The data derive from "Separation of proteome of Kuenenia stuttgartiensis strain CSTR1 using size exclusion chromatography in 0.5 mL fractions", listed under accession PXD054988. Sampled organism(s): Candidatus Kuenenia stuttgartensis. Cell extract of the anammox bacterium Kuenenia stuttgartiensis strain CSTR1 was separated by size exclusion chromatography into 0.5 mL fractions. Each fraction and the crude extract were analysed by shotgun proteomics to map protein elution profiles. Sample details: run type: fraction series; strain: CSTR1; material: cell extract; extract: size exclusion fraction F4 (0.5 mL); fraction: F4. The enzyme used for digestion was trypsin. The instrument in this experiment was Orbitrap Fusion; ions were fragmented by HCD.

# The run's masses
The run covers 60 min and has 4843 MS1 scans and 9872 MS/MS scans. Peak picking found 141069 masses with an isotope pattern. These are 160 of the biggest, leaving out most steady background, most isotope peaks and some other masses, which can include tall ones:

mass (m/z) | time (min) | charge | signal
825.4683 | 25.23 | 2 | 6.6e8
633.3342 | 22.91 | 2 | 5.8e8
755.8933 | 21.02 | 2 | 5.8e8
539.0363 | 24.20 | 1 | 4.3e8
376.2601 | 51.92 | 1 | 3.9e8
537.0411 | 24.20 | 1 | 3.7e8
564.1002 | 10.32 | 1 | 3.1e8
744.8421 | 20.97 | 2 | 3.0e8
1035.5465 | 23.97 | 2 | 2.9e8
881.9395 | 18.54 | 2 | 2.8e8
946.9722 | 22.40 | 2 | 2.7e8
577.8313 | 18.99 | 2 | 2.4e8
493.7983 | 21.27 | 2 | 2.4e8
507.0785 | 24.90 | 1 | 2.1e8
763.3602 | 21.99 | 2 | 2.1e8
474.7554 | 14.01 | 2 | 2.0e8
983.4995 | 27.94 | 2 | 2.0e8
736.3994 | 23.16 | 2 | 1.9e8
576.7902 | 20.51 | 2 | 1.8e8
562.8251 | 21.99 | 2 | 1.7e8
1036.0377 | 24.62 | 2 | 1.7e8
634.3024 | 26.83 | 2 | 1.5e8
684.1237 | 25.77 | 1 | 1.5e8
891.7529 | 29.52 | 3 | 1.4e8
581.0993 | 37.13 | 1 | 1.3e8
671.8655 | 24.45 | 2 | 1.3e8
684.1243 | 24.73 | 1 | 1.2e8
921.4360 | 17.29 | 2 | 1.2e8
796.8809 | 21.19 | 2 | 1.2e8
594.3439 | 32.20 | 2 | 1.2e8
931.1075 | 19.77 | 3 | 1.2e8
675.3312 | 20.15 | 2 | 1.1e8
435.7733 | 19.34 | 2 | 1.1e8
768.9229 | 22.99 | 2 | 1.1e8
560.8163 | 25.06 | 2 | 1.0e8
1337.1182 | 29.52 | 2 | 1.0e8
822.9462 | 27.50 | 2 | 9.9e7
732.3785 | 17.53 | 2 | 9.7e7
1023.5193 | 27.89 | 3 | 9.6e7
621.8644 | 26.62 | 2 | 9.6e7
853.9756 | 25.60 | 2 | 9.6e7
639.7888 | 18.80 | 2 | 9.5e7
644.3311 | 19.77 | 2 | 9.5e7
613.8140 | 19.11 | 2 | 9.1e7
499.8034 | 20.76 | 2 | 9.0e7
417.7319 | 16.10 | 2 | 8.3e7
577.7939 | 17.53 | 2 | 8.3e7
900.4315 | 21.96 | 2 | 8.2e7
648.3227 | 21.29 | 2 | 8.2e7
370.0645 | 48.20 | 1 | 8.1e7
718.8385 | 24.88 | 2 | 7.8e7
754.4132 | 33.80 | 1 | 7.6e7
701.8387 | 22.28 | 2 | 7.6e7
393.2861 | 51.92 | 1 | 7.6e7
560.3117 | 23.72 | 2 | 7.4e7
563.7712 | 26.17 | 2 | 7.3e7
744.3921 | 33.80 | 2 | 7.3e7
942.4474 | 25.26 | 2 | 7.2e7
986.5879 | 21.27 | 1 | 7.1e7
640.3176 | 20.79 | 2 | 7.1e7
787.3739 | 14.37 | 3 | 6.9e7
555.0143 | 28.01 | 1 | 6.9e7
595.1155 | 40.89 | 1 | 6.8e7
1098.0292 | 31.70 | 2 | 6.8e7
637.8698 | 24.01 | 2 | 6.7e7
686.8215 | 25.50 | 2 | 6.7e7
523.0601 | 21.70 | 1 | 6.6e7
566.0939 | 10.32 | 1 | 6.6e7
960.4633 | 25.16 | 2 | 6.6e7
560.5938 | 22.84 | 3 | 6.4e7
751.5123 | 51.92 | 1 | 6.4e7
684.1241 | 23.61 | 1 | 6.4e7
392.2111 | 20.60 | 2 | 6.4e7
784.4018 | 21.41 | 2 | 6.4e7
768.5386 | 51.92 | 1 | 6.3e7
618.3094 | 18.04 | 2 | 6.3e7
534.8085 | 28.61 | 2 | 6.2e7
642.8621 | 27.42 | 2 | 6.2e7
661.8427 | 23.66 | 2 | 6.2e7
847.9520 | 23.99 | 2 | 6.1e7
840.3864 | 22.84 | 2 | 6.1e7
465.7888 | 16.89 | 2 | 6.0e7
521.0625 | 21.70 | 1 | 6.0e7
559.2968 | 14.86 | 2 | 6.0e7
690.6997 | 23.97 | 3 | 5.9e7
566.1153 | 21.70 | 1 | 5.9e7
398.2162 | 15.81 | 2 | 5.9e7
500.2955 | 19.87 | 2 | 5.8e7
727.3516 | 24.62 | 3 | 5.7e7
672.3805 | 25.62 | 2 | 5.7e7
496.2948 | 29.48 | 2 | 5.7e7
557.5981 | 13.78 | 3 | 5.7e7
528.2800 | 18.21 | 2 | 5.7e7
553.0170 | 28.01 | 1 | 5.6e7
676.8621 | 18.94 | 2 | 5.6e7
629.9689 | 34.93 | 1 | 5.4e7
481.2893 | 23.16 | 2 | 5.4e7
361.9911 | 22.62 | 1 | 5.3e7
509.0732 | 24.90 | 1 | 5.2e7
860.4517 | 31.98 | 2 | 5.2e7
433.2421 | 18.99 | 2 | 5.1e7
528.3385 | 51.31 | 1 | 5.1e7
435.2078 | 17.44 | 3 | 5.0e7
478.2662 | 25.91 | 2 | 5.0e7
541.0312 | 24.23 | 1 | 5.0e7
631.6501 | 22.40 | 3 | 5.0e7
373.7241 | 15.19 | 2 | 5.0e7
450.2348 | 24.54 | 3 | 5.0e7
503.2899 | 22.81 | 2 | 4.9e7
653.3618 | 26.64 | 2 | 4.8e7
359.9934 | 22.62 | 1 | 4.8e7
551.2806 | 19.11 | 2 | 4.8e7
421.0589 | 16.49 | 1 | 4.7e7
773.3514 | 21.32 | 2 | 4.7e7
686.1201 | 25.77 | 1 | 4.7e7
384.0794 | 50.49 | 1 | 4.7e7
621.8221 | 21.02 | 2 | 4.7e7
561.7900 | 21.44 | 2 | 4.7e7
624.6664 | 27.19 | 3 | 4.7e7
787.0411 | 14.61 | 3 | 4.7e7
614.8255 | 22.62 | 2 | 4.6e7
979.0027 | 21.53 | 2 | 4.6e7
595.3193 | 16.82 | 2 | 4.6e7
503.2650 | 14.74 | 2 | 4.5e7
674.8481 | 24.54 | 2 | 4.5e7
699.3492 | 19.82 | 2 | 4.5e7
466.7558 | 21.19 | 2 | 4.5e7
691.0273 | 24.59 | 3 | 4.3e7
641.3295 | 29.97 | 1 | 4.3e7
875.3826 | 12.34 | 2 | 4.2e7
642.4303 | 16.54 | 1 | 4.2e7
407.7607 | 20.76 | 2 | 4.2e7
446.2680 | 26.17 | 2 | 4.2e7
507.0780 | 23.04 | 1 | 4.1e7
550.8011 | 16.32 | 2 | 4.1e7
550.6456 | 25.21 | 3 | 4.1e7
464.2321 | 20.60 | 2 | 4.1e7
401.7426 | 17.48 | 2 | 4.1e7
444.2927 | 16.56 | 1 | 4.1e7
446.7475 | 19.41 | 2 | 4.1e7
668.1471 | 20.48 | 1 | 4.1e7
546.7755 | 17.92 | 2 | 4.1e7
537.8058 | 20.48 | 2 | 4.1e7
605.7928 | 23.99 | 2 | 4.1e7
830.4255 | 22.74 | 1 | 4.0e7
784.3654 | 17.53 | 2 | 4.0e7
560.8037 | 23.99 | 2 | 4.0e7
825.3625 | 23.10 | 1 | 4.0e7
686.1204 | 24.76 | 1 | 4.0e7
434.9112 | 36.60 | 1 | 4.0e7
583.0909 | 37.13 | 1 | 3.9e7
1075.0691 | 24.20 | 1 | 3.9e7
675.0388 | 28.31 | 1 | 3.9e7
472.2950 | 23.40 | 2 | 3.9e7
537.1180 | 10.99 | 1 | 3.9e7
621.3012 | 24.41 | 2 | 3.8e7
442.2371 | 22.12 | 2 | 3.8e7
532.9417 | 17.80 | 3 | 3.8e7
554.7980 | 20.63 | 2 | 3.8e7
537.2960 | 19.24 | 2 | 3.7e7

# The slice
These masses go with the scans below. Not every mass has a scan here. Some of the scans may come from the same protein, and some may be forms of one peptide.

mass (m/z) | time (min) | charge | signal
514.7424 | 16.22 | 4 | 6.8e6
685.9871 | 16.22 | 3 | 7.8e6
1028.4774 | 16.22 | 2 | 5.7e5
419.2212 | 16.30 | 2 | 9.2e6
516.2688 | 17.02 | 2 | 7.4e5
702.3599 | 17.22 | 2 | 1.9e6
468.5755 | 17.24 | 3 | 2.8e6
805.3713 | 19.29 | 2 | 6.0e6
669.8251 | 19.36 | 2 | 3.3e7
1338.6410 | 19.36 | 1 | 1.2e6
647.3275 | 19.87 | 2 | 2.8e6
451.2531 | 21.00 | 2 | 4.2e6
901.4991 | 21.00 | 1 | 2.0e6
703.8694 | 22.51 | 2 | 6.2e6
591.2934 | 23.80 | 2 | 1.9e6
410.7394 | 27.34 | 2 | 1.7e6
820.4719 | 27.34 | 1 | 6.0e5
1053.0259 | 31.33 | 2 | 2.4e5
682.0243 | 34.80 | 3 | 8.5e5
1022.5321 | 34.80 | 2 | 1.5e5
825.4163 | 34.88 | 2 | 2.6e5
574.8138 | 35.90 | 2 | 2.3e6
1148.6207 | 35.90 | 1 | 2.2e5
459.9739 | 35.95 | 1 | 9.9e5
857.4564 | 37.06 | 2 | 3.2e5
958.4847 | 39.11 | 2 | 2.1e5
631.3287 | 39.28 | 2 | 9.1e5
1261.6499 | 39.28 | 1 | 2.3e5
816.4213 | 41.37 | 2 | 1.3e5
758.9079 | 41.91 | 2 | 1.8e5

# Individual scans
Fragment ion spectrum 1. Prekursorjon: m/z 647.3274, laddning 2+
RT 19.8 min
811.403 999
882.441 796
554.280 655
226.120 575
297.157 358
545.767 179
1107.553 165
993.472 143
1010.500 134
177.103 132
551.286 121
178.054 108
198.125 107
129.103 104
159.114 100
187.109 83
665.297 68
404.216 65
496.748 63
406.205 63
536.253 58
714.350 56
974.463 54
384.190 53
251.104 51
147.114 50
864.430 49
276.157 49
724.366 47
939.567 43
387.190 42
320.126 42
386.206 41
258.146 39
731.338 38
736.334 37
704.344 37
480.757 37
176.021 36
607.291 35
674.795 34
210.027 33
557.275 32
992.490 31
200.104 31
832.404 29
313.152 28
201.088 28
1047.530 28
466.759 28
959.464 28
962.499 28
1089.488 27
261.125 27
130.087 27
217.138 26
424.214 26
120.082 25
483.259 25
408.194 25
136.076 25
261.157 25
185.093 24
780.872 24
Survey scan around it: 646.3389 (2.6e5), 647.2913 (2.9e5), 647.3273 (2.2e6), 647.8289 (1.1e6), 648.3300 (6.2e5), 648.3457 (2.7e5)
Fragment assignments: 811.403 (y6+), 882.441 (y7+), 554.280 (y9++), 226.120 (int. PQ), 297.157 (int. PQA), 545.767 (y9-NH3++), 1107.553 (y9+), 993.472 (y8-NH3+), 1010.500 (y8+), 551.286 (y4+), 198.125 (int. PQ-CO), 129.103 (y1-H2O+), 159.114 (a2+), 187.109 (b2+), 665.297 (int. PYFQE), 404.216 (y3+), 496.748 (y8-H2O++), 406.205 (y6++), 536.253 (int. PYFQ), 714.350 (y5+), 384.190 (int. SPQA), 147.114 (y1+), 864.430 (y7-H2O+), 276.157 (y2+), 387.190 (y3-NH3+), 386.206 (y3-H2O+), 258.146 (y2-H2O+), 704.344 (int. PQAPYF), 557.275 (int. PQAPY), 992.490 (y8-H2O+), 200.104 (int. QA), 313.152 (int. SPQ), 261.125 (int. PY), 130.087 (y1-NH3+), 120.082 (immonium F), 483.259 (b5+), 408.194 (int. PYF), 136.076 (immonium Y), 185.093 (int. SP)
Putative peptide: VSPQAPYFQEK, probability 99%

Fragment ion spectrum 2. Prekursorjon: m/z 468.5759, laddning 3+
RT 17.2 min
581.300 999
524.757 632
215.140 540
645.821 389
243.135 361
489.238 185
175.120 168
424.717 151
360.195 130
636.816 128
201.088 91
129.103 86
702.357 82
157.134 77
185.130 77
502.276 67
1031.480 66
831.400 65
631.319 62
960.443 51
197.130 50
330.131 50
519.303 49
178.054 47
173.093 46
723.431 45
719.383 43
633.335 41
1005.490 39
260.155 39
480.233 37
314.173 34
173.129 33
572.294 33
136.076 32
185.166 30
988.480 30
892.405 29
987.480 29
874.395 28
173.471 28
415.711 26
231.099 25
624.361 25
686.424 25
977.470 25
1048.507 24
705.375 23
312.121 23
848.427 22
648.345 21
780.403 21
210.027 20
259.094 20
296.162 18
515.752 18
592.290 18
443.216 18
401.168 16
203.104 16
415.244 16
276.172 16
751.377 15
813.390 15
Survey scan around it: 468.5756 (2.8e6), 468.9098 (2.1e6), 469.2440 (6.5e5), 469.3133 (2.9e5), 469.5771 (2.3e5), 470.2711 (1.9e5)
Fragment assignments: 581.300 (y10++), 524.757 (y9++), 215.140 (a2+), 645.821 (y11++), 243.135 (b2+), 489.238 (y8++), 175.120 (y1+), 424.717 (y7++), 360.195 (y6++), 636.816 (y11-H2O++), 201.088 (int. AE), 702.357 (y6-NH3+), 157.134 (int. IA-CO), 185.130 (int. IA), 502.276 (y4-NH3+), 1031.480 (y9-NH3+), 831.400 (y7-NH3+), 631.319 (y5-NH3+), 960.443 (y8-NH3+), 330.131 (int. AEE), 519.303 (y4+), 173.093 (int. AE-CO), 719.383 (y6+), 260.155 (y4++), 480.233 (y8-H2O++), 314.173 (int. EIA), 572.294 (y10-H2O++), 415.711 (y7-H2O++), 231.099 (int. EE-CO), 977.470 (y8+), 1048.507 (y9+), 312.121 (int. AEE-H2O), 848.427 (y7+), 648.345 (y5+), 259.094 (int. EE), 296.162 (int. EIA-H2O), 515.752 (y9-H2O++), 443.216 (int. EIAE), 401.168 (int. AEEA), 415.244 (y3-NH3+)
Putative peptide: LEIAEEAESTRR, probability 99%

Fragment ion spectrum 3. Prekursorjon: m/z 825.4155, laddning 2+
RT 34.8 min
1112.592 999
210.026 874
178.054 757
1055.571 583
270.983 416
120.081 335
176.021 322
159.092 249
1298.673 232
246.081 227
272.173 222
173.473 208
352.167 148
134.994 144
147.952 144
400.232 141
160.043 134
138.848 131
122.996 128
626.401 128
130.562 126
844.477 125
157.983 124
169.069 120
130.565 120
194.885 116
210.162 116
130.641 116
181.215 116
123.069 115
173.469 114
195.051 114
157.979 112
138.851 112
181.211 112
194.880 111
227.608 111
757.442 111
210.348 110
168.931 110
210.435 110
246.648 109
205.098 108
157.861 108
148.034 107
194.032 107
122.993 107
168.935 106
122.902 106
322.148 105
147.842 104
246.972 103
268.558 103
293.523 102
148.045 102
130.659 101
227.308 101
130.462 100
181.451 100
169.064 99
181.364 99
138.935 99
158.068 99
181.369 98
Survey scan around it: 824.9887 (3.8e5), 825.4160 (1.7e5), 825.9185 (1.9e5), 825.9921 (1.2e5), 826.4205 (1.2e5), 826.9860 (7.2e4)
Fragment assignments: 1112.592 (y10+), 1055.571 (y9+), 120.081 (immonium F), 159.092 (immonium W), 1298.673 (y11+), 272.173 (y2+), 352.167 (b3+), 400.232 (y3+), 626.401 (y5+), 844.477 (y7+), 757.442 (y6+), 205.098 (b2+)
Putative peptide: GFFWGPNSMLLQPR, probability 99%

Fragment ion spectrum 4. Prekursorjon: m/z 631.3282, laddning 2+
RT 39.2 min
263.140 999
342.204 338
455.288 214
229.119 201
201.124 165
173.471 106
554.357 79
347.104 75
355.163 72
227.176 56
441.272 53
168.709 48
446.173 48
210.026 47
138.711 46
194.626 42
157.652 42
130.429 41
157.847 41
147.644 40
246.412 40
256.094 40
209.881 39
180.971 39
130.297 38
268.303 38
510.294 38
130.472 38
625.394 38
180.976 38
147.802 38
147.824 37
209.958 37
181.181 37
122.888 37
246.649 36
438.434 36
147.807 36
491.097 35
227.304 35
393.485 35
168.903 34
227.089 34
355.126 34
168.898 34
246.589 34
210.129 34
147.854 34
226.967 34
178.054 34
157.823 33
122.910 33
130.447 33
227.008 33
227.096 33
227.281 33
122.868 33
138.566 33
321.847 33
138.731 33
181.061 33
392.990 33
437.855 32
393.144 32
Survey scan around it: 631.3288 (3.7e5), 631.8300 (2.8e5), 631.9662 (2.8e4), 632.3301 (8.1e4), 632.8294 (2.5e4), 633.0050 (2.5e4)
Fragment assignments: 263.140 (y2+), 342.204 (b3+), 455.288 (b4+), 229.119 (b2+), 201.124 (a2+), 554.357 (b5+), 347.104 (int. ADC[Carbamidomethyl]), 227.176 (int. IL), 446.173 (int. VADC[Carbamidomethyl]), 625.394 (b6+)
Putative peptide: DILLVADC[Carbamidomethyl]VPF, probability 99%

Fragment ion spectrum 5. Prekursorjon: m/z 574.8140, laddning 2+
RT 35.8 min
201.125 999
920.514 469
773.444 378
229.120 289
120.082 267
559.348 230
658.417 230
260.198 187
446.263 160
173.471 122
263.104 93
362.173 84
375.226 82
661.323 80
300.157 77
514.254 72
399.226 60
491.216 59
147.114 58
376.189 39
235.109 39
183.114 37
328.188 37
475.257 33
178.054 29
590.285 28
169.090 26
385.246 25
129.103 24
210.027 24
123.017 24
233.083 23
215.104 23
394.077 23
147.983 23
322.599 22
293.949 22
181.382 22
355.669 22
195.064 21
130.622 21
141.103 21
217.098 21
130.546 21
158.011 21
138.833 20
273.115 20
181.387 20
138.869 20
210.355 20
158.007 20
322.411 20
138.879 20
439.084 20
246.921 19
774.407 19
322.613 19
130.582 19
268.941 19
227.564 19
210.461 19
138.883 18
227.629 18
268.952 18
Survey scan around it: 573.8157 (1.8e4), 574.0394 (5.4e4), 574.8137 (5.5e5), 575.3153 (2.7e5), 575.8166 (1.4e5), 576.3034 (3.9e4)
Fragment assignments: 201.125 (a2+), 920.514 (y8+), 773.444 (y7+), 229.120 (b2+), 120.082 (immonium F), 559.348 (y5+), 658.417 (y6+), 260.198 (y2+), 446.263 (y4+), 263.104 (int. FD), 362.173 (int. FDV), 375.226 (y3+), 300.157 (int. IAD), 399.226 (int. DVIA), 491.216 (b4+), 147.114 (y1+), 376.189 (b3+), 235.109 (int. FD-CO), 328.188 (int. DVI), 475.257 (int. LFDV), 590.285 (b5+), 129.103 (y1-H2O+), 215.104 (int. DV), 774.407 (b7+)
Putative peptide: DLFDVIADIK, probability 99%

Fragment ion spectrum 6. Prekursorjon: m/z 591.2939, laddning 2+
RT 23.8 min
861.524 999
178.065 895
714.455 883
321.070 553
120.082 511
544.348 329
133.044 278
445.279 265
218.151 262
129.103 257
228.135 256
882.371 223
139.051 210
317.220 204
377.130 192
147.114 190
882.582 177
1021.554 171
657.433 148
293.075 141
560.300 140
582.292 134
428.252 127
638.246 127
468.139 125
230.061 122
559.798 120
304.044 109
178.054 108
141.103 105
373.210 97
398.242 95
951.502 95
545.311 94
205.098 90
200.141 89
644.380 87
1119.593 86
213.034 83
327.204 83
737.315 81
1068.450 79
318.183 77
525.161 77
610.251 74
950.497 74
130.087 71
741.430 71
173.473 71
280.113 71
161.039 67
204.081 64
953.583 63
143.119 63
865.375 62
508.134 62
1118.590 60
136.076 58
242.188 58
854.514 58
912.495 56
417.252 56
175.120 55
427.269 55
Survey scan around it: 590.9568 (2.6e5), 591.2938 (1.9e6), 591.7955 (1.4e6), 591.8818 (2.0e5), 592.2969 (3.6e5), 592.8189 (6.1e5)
Fragment assignments: 861.524 (y8+), 714.455 (y7+), 321.070 (b2+), 120.082 (immonium F), 544.348 (y5+), 133.044 (a1+), 445.279 (y4+), 218.151 (y2+), 129.103 (y1-H2O+), 228.135 (int. VQ), 317.220 (y3+), 147.114 (y1+), 1021.554 (y9+), 657.433 (y6+), 293.075 (a2+), 582.292 (precursor-H2O++), 428.252 (y4-NH3+), 638.246 (b5+), 468.139 (b3+), 398.242 (int. GLVQ), 205.098 (int. FG), 200.141 (y2-H2O+), 327.204 (int. VQV), 737.315 (b6+), 318.183 (int. FGL), 525.161 (b4+), 610.251 (a5+), 130.087 (y1-NH3+), 865.375 (b7+), 417.252 (int. FGLV), 427.269 (y4-H2O+)
Putative peptide: C[Carbamidomethyl]C[Carbamidomethyl]FGLVQVAK, probability 99%

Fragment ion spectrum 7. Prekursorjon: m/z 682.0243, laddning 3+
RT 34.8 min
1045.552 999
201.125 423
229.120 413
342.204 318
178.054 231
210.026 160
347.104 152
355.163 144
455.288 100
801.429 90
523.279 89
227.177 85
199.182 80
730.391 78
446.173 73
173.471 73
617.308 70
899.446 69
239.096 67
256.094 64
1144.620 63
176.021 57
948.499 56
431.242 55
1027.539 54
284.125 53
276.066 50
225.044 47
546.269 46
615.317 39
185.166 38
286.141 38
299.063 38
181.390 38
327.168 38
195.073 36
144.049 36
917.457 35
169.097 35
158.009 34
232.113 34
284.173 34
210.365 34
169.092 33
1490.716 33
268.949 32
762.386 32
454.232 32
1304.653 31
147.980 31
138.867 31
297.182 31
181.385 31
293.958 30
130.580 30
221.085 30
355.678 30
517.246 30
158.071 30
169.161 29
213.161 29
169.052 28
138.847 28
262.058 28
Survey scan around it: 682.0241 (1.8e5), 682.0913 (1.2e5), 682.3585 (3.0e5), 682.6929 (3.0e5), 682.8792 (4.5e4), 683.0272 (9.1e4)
Relative to scan 4, this peptide measures about 782.41 Da heavier. The peaks in common include that scan's b2+, b3+ and b4+. Shifted by that mass: that scan's y2+ to 1045.552 (y9+ here).
Fragment assignments: 1045.552 (y9+), 201.125 (a2+), 229.120 (b2+), 342.204 (b3+), 347.104 (int. ADC[Carbamidomethyl]), 455.288 (b4+), 801.429 (y7+), 523.279 (y9++), 227.177 (int. IL), 199.182 (int. IL-CO), 730.391 (y6+), 446.173 (int. VADC[Carbamidomethyl]), 617.308 (y5+), 1144.620 (y10+), 948.499 (y8+), 431.242 (y3+), 1027.539 (y9-H2O+), 276.066 (int. DC[Carbamidomethyl]), 546.269 (y4+), 615.317 (int. PFALAD), 185.166 (int. LV-CO), 286.141 (int. VAD), 284.173 (y2+), 1490.716 (y13+), 1304.653 (y11+), 213.161 (int. LV)
Putative peptide: DILLVADC[Carbamidomethyl]VPFALADFHK, probability 99%

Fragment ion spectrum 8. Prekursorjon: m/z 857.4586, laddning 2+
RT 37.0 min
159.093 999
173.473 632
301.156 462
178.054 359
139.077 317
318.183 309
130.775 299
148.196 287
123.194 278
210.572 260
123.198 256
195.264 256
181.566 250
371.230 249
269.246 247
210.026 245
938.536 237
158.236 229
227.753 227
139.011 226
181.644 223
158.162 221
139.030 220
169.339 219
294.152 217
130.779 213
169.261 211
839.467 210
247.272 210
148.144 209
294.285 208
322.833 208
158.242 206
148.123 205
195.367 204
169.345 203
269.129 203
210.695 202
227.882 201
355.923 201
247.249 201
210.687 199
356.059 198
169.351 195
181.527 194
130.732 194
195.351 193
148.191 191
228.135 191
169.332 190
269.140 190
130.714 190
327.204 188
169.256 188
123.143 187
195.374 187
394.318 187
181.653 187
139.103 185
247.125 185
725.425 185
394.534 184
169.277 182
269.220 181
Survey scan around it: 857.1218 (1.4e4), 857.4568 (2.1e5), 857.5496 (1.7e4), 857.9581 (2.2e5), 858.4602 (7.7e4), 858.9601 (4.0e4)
Fragment assignments: 159.093 (immonium W), 318.183 (y2+), 938.536 (b10+), 839.467 (b9+), 228.135 (b2+), 327.204 (b3+), 725.425 (b7+)
Putative peptide: QVVVGIEGGVLSEEWI, probability 30% or VQVVGIEGGVLSEEWI, probability 15%

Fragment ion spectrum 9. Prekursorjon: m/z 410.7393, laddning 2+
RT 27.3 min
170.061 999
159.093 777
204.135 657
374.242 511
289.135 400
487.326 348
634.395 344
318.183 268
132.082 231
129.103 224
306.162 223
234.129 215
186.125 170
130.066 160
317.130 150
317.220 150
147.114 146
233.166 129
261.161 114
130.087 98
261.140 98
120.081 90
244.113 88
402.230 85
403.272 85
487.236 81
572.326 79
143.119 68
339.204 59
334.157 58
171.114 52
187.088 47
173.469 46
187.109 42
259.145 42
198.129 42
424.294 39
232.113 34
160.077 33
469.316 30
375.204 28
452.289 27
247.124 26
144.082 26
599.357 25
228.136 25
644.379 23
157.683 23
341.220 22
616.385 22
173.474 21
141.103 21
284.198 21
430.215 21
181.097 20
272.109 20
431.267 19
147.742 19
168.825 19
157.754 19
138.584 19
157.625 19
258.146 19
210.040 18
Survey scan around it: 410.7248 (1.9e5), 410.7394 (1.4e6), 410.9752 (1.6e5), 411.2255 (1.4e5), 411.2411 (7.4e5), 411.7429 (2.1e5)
Fragment assignments: 159.093 (immonium W), 204.135 (y2+), 374.242 (y4+), 487.326 (y5+), 634.395 (y6+), 318.183 (int. FIG), 129.103 (y1-H2O+), 306.162 (a2+), 186.125 (y2-H2O+), 317.220 (y3+), 147.114 (y1+), 233.166 (int. FI-CO), 261.161 (int. FI), 130.087 (y1-NH3+), 120.081 (immonium F), 402.230 (precursor-NH3++), 143.119 (int. IG-CO), 334.157 (b2+), 171.114 (int. IG), 187.109 (y2-NH3+), 228.136 (int. GIG), 341.220 (int. IGIG), 284.198 (int. IGI), 431.267 (int. FIGI)
Putative peptide: WFIGIGK, probability 99%

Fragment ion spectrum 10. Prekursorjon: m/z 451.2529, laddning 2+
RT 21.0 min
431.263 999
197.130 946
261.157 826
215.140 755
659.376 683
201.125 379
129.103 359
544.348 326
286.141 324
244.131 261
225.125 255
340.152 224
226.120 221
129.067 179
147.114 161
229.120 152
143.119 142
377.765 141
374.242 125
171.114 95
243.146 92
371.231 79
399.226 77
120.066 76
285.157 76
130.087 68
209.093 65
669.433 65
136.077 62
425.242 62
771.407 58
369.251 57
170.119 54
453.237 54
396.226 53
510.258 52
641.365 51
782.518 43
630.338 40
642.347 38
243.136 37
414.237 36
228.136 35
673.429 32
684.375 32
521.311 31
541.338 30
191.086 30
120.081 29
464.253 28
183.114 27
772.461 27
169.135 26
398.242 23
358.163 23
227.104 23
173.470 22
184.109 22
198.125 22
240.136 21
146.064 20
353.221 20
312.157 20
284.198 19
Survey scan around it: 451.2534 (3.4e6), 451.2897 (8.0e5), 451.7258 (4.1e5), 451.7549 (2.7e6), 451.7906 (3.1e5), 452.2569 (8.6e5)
Fragment assignments: 431.263 (y4+), 261.157 (y2+), 215.140 (a2+), 659.376 (y6+), 201.125 (int. ID-CO), 129.103 (y1-H2O+), 544.348 (y5+), 286.141 (int. DLG), 244.131 (y2-NH3+), 225.125 (b2-H2O+), 340.152 (b3-H2O+), 147.114 (y1+), 229.120 (int. ID), 143.119 (int. LG-CO), 374.242 (y3+), 171.114 (int. LG), 243.146 (y2-H2O+), 399.226 (int. IDLG), 285.157 (int. GIN), 130.087 (y1-NH3+), 453.237 (b4-H2O+), 510.258 (b5-H2O+), 641.365 (y6-H2O+), 642.347 (y6-NH3+), 243.136 (b2+), 414.237 (y4-NH3+), 228.136 (int. IN), 772.461 (y7+), 398.242 (int. LGIN), 358.163 (b3+), 284.198 (int. LGI)
Putative peptide: EIDLGINK, probability 99%

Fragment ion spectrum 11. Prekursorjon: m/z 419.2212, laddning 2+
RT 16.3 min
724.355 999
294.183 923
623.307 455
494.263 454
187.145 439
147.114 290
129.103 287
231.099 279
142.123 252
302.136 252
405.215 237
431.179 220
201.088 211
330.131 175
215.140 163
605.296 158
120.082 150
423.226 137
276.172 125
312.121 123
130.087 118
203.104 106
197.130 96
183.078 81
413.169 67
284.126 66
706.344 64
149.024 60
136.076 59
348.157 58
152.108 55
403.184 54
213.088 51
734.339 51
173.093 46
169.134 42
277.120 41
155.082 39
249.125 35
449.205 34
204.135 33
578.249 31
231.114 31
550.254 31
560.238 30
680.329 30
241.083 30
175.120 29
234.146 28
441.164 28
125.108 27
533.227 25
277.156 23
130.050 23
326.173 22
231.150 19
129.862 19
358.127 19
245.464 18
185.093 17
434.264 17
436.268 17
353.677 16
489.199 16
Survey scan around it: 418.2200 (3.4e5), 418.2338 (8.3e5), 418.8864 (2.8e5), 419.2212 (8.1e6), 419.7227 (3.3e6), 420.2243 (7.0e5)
Fragment assignments: 724.355 (y6+), 294.183 (y2+), 623.307 (y5+), 494.263 (y4+), 187.145 (a2+), 147.114 (y1+), 129.103 (y1-H2O+), 231.099 (int. TE), 302.136 (int. TEA), 405.215 (y3-H2O+), 431.179 (int. TEAE), 201.088 (int. EA), 330.131 (int. EAE), 215.140 (b2+), 605.296 (y5-H2O+), 120.082 (immonium F), 423.226 (y3+), 276.172 (y2-H2O+), 312.121 (int. EAE-H2O), 130.087 (y1-NH3+), 203.104 (int. TE-CO), 197.130 (b2-H2O+), 183.078 (int. EA-H2O), 284.126 (int. TEA-H2O), 706.344 (y6-H2O+), 348.157 (int. AEF), 213.088 (int. TE-H2O), 173.093 (int. EA-CO), 277.120 (int. EF), 249.125 (int. EF-CO), 277.156 (y2-NH3+), 326.173 (b3-H2O+), 353.677 (y6-H2O++)
Putative peptide: ITEAEFK, probability 98%

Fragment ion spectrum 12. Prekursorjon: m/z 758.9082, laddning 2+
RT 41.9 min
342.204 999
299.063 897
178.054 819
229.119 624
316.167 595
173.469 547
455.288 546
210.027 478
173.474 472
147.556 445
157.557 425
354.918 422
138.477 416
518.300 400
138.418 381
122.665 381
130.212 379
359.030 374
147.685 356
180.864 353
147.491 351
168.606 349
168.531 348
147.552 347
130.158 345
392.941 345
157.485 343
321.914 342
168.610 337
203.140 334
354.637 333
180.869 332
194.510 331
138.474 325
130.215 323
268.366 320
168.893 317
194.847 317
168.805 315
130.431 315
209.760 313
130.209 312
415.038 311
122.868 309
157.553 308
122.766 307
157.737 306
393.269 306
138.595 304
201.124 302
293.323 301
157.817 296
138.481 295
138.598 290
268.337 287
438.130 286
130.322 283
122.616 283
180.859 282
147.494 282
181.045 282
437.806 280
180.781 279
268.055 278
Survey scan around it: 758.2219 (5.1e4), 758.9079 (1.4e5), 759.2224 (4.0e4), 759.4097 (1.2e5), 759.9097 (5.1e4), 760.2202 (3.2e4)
Compared with scan 4, this peptide measures about 255.16 Da heavier. The peaks in common include scan 4's b2+, b3+ and b4+. Moved by the same mass: scan 4's y2+ to 518.300 (y5+ here).
Fragment assignments: 342.204 (b3+), 229.119 (b2+), 455.288 (b4+), 518.300 (y5+), 203.140 (y2+), 201.124 (a2+)
Putative peptide: DILLVADC[Carbamidomethyl]VPFALA, probability 65%

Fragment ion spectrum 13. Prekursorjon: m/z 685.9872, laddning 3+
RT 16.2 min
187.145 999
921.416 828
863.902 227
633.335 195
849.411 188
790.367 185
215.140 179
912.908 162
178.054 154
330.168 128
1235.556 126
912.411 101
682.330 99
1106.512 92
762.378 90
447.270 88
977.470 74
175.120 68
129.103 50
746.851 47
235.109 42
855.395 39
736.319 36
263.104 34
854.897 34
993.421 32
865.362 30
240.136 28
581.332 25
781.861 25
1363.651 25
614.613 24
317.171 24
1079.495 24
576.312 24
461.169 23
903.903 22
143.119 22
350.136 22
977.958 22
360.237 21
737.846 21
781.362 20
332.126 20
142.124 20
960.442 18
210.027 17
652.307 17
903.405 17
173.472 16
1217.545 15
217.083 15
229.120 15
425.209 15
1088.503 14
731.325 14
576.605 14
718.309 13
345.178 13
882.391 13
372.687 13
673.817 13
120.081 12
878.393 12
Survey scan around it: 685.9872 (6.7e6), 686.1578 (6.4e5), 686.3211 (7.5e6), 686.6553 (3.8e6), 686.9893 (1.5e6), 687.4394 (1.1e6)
Fragment assignments: 187.145 (a2+), 921.416 (y16++), 863.902 (y15++), 633.335 (y6+), 849.411 (y8+), 790.367 (y14++), 215.140 (b2+), 912.908 (y16-NH3++), 330.168 (b3+), 1235.556 (y11+), 912.411 (y16-H2O++), 682.330 (y12++), 1106.512 (y10+), 762.378 (y7+), 447.270 (y4+), 977.470 (y9+), 175.120 (y1+), 746.851 (y13++), 235.109 (int. FS), 855.395 (y15-NH3++), 263.104 (int. DF), 854.897 (y15-H2O++), 781.861 (y14-NH3++), 1363.651 (y12+), 614.613 (y16+++), 317.171 (y6++), 1079.495 (b9+), 576.312 (y5+), 350.136 (int. DFS), 977.958 (y17++), 360.237 (y3+), 737.846 (y13-H2O++), 781.362 (y14-H2O++), 332.126 (int. DFS-H2O), 960.442 (y9-NH3+), 652.307 (y17+++), 1217.545 (y11-H2O+), 217.083 (int. SE), 229.120 (int. ID), 425.209 (y8++), 1088.503 (y10-H2O+), 345.178 (int. SEK), 372.687 (y7-H2O++), 673.817 (y12-NH3++), 120.081 (immonium F)
Putative peptide: TIDFSEKEEQSEGESGKR, probability 99%

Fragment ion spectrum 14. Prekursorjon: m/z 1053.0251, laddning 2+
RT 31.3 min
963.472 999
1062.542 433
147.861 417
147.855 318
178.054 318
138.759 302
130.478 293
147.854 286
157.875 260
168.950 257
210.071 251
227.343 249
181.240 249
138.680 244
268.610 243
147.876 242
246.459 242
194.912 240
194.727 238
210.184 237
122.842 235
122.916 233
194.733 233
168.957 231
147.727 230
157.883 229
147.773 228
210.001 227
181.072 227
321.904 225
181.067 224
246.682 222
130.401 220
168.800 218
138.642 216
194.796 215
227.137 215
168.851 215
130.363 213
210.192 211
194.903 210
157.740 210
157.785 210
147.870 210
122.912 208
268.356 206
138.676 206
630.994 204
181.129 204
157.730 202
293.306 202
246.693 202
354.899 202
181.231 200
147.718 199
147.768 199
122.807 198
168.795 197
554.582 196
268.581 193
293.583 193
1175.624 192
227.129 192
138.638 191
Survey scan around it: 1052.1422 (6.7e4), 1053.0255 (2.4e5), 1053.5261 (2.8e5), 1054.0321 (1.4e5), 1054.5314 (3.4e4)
Fragment assignments: none made
Putative peptide: unknown

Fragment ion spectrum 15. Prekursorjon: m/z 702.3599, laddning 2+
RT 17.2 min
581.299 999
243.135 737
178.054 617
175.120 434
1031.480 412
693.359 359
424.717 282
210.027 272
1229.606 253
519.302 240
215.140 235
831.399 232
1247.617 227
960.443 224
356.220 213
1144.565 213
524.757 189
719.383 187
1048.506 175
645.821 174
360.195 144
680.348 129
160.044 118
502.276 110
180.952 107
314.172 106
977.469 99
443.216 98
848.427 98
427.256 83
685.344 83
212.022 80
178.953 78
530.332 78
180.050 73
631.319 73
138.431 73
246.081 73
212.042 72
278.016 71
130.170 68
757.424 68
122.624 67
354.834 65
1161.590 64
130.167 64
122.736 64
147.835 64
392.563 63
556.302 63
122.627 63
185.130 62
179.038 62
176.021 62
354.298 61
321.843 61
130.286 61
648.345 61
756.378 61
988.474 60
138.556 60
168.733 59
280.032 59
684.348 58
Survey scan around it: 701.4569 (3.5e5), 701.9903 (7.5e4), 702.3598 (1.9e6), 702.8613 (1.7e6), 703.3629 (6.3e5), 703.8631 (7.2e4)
Same neutral mass as scan 2, in a different charge state and at about the same time. Shared peaks include scan 2's y6++, y7+, y7++, y8+, y9+, y9++, y10++ and y11++.
Fragment assignments: 581.299 (y10++), 243.135 (b2+), 175.120 (y1+), 1031.480 (y9-NH3+), 693.359 (precursor-H2O++), 424.717 (y7++), 1229.606 (b11+), 519.302 (y4+), 215.140 (a2+), 831.399 (y7-NH3+), 960.443 (y8-NH3+), 356.220 (b3+), 1144.565 (y10-NH3+), 524.757 (y9++), 719.383 (y6+), 1048.506 (y9+), 645.821 (y11++), 360.195 (y6++), 502.276 (y4-NH3+), 314.172 (int. EIA), 977.469 (y8+), 443.216 (int. EIAE), 848.427 (y7+), 427.256 (b4+), 685.344 (b6+), 631.319 (y5-NH3+), 1161.590 (y10+), 556.302 (b5+), 185.130 (int. IA), 648.345 (y5+), 756.378 (b7+)
Putative peptide: LEIAEEAESTRR, probability 99%

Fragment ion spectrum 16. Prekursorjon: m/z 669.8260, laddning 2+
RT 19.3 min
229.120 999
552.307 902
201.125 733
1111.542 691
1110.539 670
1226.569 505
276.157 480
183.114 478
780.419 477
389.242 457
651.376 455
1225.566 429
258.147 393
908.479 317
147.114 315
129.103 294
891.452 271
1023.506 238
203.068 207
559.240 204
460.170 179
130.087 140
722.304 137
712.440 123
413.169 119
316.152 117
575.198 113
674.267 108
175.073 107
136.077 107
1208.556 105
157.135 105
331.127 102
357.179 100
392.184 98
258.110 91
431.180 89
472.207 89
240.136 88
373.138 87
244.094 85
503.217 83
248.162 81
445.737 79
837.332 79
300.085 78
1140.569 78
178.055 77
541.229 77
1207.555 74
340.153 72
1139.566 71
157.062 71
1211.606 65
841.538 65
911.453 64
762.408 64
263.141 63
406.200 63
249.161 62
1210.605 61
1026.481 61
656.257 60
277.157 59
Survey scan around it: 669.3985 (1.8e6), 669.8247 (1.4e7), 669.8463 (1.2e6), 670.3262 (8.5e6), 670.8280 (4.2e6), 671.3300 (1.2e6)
Fragment assignments: 229.120 (b2+), 552.307 (y4+), 201.125 (a2+), 1111.542 (y9+ M+1), 1110.539 (y9+), 1226.569 (y10+ M+1), 276.157 (y2+), 780.419 (y6+), 389.242 (y3+), 651.376 (y5+), 1225.566 (y10+), 258.147 (y2-H2O+), 908.479 (y7+), 147.114 (y1+), 129.103 (y1-H2O+), 891.452 (y7-NH3+), 1023.506 (y8+), 203.068 (int. DS), 559.240 (b5+), 460.170 (int. SDQE), 130.087 (y1-NH3+), 413.169 (b4-H2O+), 316.152 (b3+), 175.073 (int. DS-CO), 136.077 (immonium Y), 1208.556 (y10-H2O+ M+1), 331.127 (int. SDQ), 357.179 (int. QEV), 392.184 (int. EVY), 258.110 (int. QE), 431.180 (b4+), 472.207 (int. DQEV), 373.138 (int. DQE), 244.094 (int. DQ), 445.737 (y7-H2O++), 541.229 (b5-H2O+), 1207.555 (y10-H2O+), 762.408 (y6-H2O+), 263.141 (int. VY), 406.200 (int. YIE), 249.161 (int. YI-CO), 277.157 (int. YI)
Putative peptide: LDSDQEVYIEK, probability 99%

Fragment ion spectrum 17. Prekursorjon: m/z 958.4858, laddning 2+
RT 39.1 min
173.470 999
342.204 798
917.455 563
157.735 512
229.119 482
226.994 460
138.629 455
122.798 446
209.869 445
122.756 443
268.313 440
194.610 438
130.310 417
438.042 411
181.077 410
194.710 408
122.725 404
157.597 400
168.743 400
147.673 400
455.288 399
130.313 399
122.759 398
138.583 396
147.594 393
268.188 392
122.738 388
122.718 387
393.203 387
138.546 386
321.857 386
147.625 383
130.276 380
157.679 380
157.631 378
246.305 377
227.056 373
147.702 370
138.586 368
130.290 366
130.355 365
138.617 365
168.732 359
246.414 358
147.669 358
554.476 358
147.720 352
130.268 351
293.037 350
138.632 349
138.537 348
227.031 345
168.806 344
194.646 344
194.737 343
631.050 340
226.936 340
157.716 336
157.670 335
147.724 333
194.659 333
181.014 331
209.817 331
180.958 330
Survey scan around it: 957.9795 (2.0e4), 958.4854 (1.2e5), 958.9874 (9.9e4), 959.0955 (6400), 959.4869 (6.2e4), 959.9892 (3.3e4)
Fragment assignments: 342.204 (b3+), 917.455 (y8+), 229.119 (b2+), 455.288 (b4+)
Putative peptide: DILLVADC[Carbamidomethyl]VPFALADFH, probability 40%

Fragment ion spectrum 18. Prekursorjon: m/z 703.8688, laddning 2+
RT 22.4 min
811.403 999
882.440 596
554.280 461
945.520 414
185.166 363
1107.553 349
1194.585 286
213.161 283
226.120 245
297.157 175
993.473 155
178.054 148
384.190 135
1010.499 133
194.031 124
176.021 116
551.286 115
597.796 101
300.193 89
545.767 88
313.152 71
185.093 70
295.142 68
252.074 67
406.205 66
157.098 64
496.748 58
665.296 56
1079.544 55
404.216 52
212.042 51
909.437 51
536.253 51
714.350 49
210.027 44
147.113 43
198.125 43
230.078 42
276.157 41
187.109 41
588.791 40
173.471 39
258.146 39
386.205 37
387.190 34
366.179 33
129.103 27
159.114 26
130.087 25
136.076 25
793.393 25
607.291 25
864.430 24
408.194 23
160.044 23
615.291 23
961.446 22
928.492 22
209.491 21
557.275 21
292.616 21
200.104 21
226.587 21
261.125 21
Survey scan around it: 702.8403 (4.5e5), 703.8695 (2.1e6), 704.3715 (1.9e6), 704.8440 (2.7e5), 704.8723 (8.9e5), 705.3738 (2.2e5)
Compared with scan 1, this peptide measures about 113.08 Da heavier. Shared peaks include that scan's y4+, y5+, y6+, y6++, y7+, y8+, y9+ and y9++. Moved by the same mass: scan 1's b2+ to 300.193 (b3+ here).
Fragment assignments: 811.403 (y6+), 882.440 (y7+), 554.280 (y9++), 185.166 (a2+), 1107.553 (y9+), 1194.585 (y10+), 213.161 (b2+), 226.120 (int. PQ), 297.157 (int. PQA), 993.473 (y8-NH3+), 384.190 (int. SPQA), 1010.499 (y8+), 551.286 (y4+), 597.796 (y10++), 300.193 (b3+), 545.767 (y9-NH3++), 313.152 (int. SPQ), 185.093 (int. SP), 295.142 (int. SPQ-H2O), 406.205 (y6++), 157.098 (int. SP-CO), 496.748 (y8-H2O++), 665.296 (int. PYFQE), 404.216 (y3+), 536.253 (int. PYFQ), 714.350 (y5+), 147.113 (y1+), 198.125 (int. PQ-CO), 276.157 (y2+), 187.109 (int. VS), 588.791 (y10-H2O++), 258.146 (y2-H2O+), 386.205 (y3-H2O+), 387.190 (y3-NH3+), 129.103 (y1-H2O+), 159.114 (int. VS-CO), 130.087 (y1-NH3+), 136.076 (immonium Y), 793.393 (y6-H2O+), 864.430 (y7-H2O+), 408.194 (int. PYF), 557.275 (int. PQAPY), 200.104 (int. QA), 261.125 (int. PY)
Putative peptide: LVSPQAPYFQEK, probability 99%

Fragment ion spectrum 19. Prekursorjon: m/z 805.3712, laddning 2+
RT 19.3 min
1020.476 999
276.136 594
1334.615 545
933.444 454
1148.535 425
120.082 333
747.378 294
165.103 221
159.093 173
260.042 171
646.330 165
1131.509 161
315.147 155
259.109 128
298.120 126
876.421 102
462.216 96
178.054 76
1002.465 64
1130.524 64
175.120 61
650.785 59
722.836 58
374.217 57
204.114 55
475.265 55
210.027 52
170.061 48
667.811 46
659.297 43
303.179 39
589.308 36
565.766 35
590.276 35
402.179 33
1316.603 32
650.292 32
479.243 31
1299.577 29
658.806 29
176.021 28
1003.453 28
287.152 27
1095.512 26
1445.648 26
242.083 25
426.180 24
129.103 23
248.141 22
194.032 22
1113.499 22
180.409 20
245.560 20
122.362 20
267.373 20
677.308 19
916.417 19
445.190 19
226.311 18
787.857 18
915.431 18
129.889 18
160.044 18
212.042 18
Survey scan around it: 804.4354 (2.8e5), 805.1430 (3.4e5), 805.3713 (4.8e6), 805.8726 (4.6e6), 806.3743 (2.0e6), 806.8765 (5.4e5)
Fragment assignments: 1020.476 (y10+), 276.136 (b2+), 1334.615 (y12+), 933.444 (y9+), 1148.535 (y11+), 120.082 (immonium F), 747.378 (y7+), 159.093 (immonium W), 646.330 (y6+), 1131.509 (y11-NH3+), 315.147 (int. QW), 259.109 (b2-NH3+), 876.421 (y8+), 462.216 (b3+), 1002.465 (y10-H2O+), 1130.524 (y11-H2O+), 175.120 (y1+), 722.836 (y13-H2O++), 374.217 (y3+), 475.265 (y4+), 667.811 (y12++), 659.297 (b5-H2O+), 303.179 (y2+), 589.308 (y5+), 565.766 (y11-H2O++), 590.276 (b4+), 402.179 (int. WQS), 1316.603 (y12-H2O+), 658.806 (y12-H2O++), 1003.453 (y10-NH3+), 287.152 (int. QW-CO), 1445.648 (y13-NH3+), 248.141 (a2+), 677.308 (b5+), 916.417 (y9-NH3+), 445.190 (b3-NH3+), 915.431 (y9-H2O+)
Putative peptide: FQWQSGETGNTAQR, probability 99%

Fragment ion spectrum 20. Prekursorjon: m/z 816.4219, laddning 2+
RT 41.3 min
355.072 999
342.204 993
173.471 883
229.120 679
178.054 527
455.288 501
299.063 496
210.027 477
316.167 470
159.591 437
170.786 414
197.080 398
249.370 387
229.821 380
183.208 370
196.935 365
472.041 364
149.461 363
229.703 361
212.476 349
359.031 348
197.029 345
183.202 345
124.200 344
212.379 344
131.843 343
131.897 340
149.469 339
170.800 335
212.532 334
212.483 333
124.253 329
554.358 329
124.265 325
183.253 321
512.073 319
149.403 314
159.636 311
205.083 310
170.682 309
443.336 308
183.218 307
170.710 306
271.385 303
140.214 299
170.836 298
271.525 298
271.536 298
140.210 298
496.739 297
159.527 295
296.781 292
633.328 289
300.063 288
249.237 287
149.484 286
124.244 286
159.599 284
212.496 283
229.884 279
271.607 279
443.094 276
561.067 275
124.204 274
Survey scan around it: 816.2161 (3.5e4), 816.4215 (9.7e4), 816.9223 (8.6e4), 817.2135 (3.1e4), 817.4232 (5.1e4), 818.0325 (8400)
Compared with scan 4, this peptide measures about 370.19 Da heavier. Shared peaks include that scan's b2+, b3+, b4+ and b5+. Shifted by that mass: scan 4's y2+ to 633.328 (y6+ here).
Fragment assignments: 342.204 (b3+), 229.120 (b2+), 455.288 (b4+), 554.358 (b5+), 205.083 (y2+), 633.328 (y6+)
Putative peptide: DILLVADC[Carbamidomethyl]VPFALAD, probability 70%

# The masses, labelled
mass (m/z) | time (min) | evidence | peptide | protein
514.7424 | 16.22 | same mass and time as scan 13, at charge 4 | TIDFSEKEEQSEGESGKR | 4Fe-4S ferredoxin (Q1Q7P0)
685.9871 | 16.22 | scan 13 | TIDFSEKEEQSEGESGKR | 4Fe-4S ferredoxin (Q1Q7P0)
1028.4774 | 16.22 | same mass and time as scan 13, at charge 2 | TIDFSEKEEQSEGESGKR | 4Fe-4S ferredoxin (Q1Q7P0)
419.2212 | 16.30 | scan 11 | ITEAEFK | fdoI
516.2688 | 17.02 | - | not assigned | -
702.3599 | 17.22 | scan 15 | LEIAEEAESTRR | rpmC
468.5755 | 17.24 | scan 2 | LEIAEEAESTRR | rpmC
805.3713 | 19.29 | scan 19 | FQWQSGETGNTAQR | rpmC
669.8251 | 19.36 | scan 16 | LDSDQEVYIEK | 4Fe-4S ferredoxin (Q1Q7P0)
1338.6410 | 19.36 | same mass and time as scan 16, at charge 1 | LDSDQEVYIEK | 4Fe-4S ferredoxin (Q1Q7P0)
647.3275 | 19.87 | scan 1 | VSPQAPYFQEK | 4Fe-4S ferredoxin (Q1Q7P0)
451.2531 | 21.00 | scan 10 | EIDLGINK | rpmC
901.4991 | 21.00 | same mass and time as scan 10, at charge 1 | EIDLGINK | rpmC
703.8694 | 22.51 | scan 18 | LVSPQAPYFQEK | 4Fe-4S ferredoxin (Q1Q7P0)
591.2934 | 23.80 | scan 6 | C[Carbamidomethyl]C[Carbamidomethyl]FGLVQVAK | 4Fe-4S ferredoxin (Q1Q7P0)
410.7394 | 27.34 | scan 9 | WFIGIGK | fdoI
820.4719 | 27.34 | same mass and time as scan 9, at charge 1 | WFIGIGK | fdoI
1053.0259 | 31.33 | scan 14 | not assigned | -
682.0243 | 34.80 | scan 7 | DILLVADC[Carbamidomethyl]VPFALADFHK | 4Fe-4S ferredoxin (Q1Q7P0)
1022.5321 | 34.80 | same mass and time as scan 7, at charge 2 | DILLVADC[Carbamidomethyl]VPFALADFHK | 4Fe-4S ferredoxin (Q1Q7P0)
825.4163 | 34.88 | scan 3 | GFFWGPNSMLLQPR | fdoI
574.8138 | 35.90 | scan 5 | DLFDVIADIK | fdoI
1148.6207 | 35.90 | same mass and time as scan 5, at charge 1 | DLFDVIADIK | fdoI
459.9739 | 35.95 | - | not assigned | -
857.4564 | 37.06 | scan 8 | QVVVGIEGGVLSEEWI (only a guess) | 4Fe-4S ferredoxin (Q1Q7P0), if the peptide is right
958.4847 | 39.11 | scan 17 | DILLVADC[Carbamidomethyl]VPFALADFH (only a guess) | 4Fe-4S ferredoxin (Q1Q7P0), if the peptide is right
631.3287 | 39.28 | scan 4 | DILLVADC[Carbamidomethyl]VPF | 4Fe-4S ferredoxin (Q1Q7P0)
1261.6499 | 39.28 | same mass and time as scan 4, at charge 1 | DILLVADC[Carbamidomethyl]VPF | 4Fe-4S ferredoxin (Q1Q7P0)
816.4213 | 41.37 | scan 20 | DILLVADC[Carbamidomethyl]VPFALAD (uncertain) | 4Fe-4S ferredoxin (Q1Q7P0), if the peptide is right
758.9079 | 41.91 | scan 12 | DILLVADC[Carbamidomethyl]VPFALA (uncertain) | 4Fe-4S ferredoxin (Q1Q7P0), if the peptide is right

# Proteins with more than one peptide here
- Scans 1, 4, 6, 7, 13, 16 and 18: 7 peptides of 4Fe-4S ferredoxin (KsCSTR_40350, Q1Q7P0, Kuenenia stuttgartiensis). These scans cover residues 9-26, 39-68, 83-93 and 115-124 of its 153 residues. Scans 8, 12, 17 and 20 may belong here too.
- Scans 2, 10, 15 and 19: 3 peptides of Large ribosomal subunit protein uL29 (rpmC, Q1Q149, Kuenenia stuttgartiensis). These scans cover residues 12-23, 30-43 and 59-66 of its 72 residues.
- Scans 3, 5, 9 and 11: 4 peptides of Formate dehydrogenase, cytochrome b556 (FDO) subunit-like protein (fdoI, A0A2C9CK90, Kuenenia stuttgartiensis). These scans cover residues 89-119 and 216-222 of its 281 residues.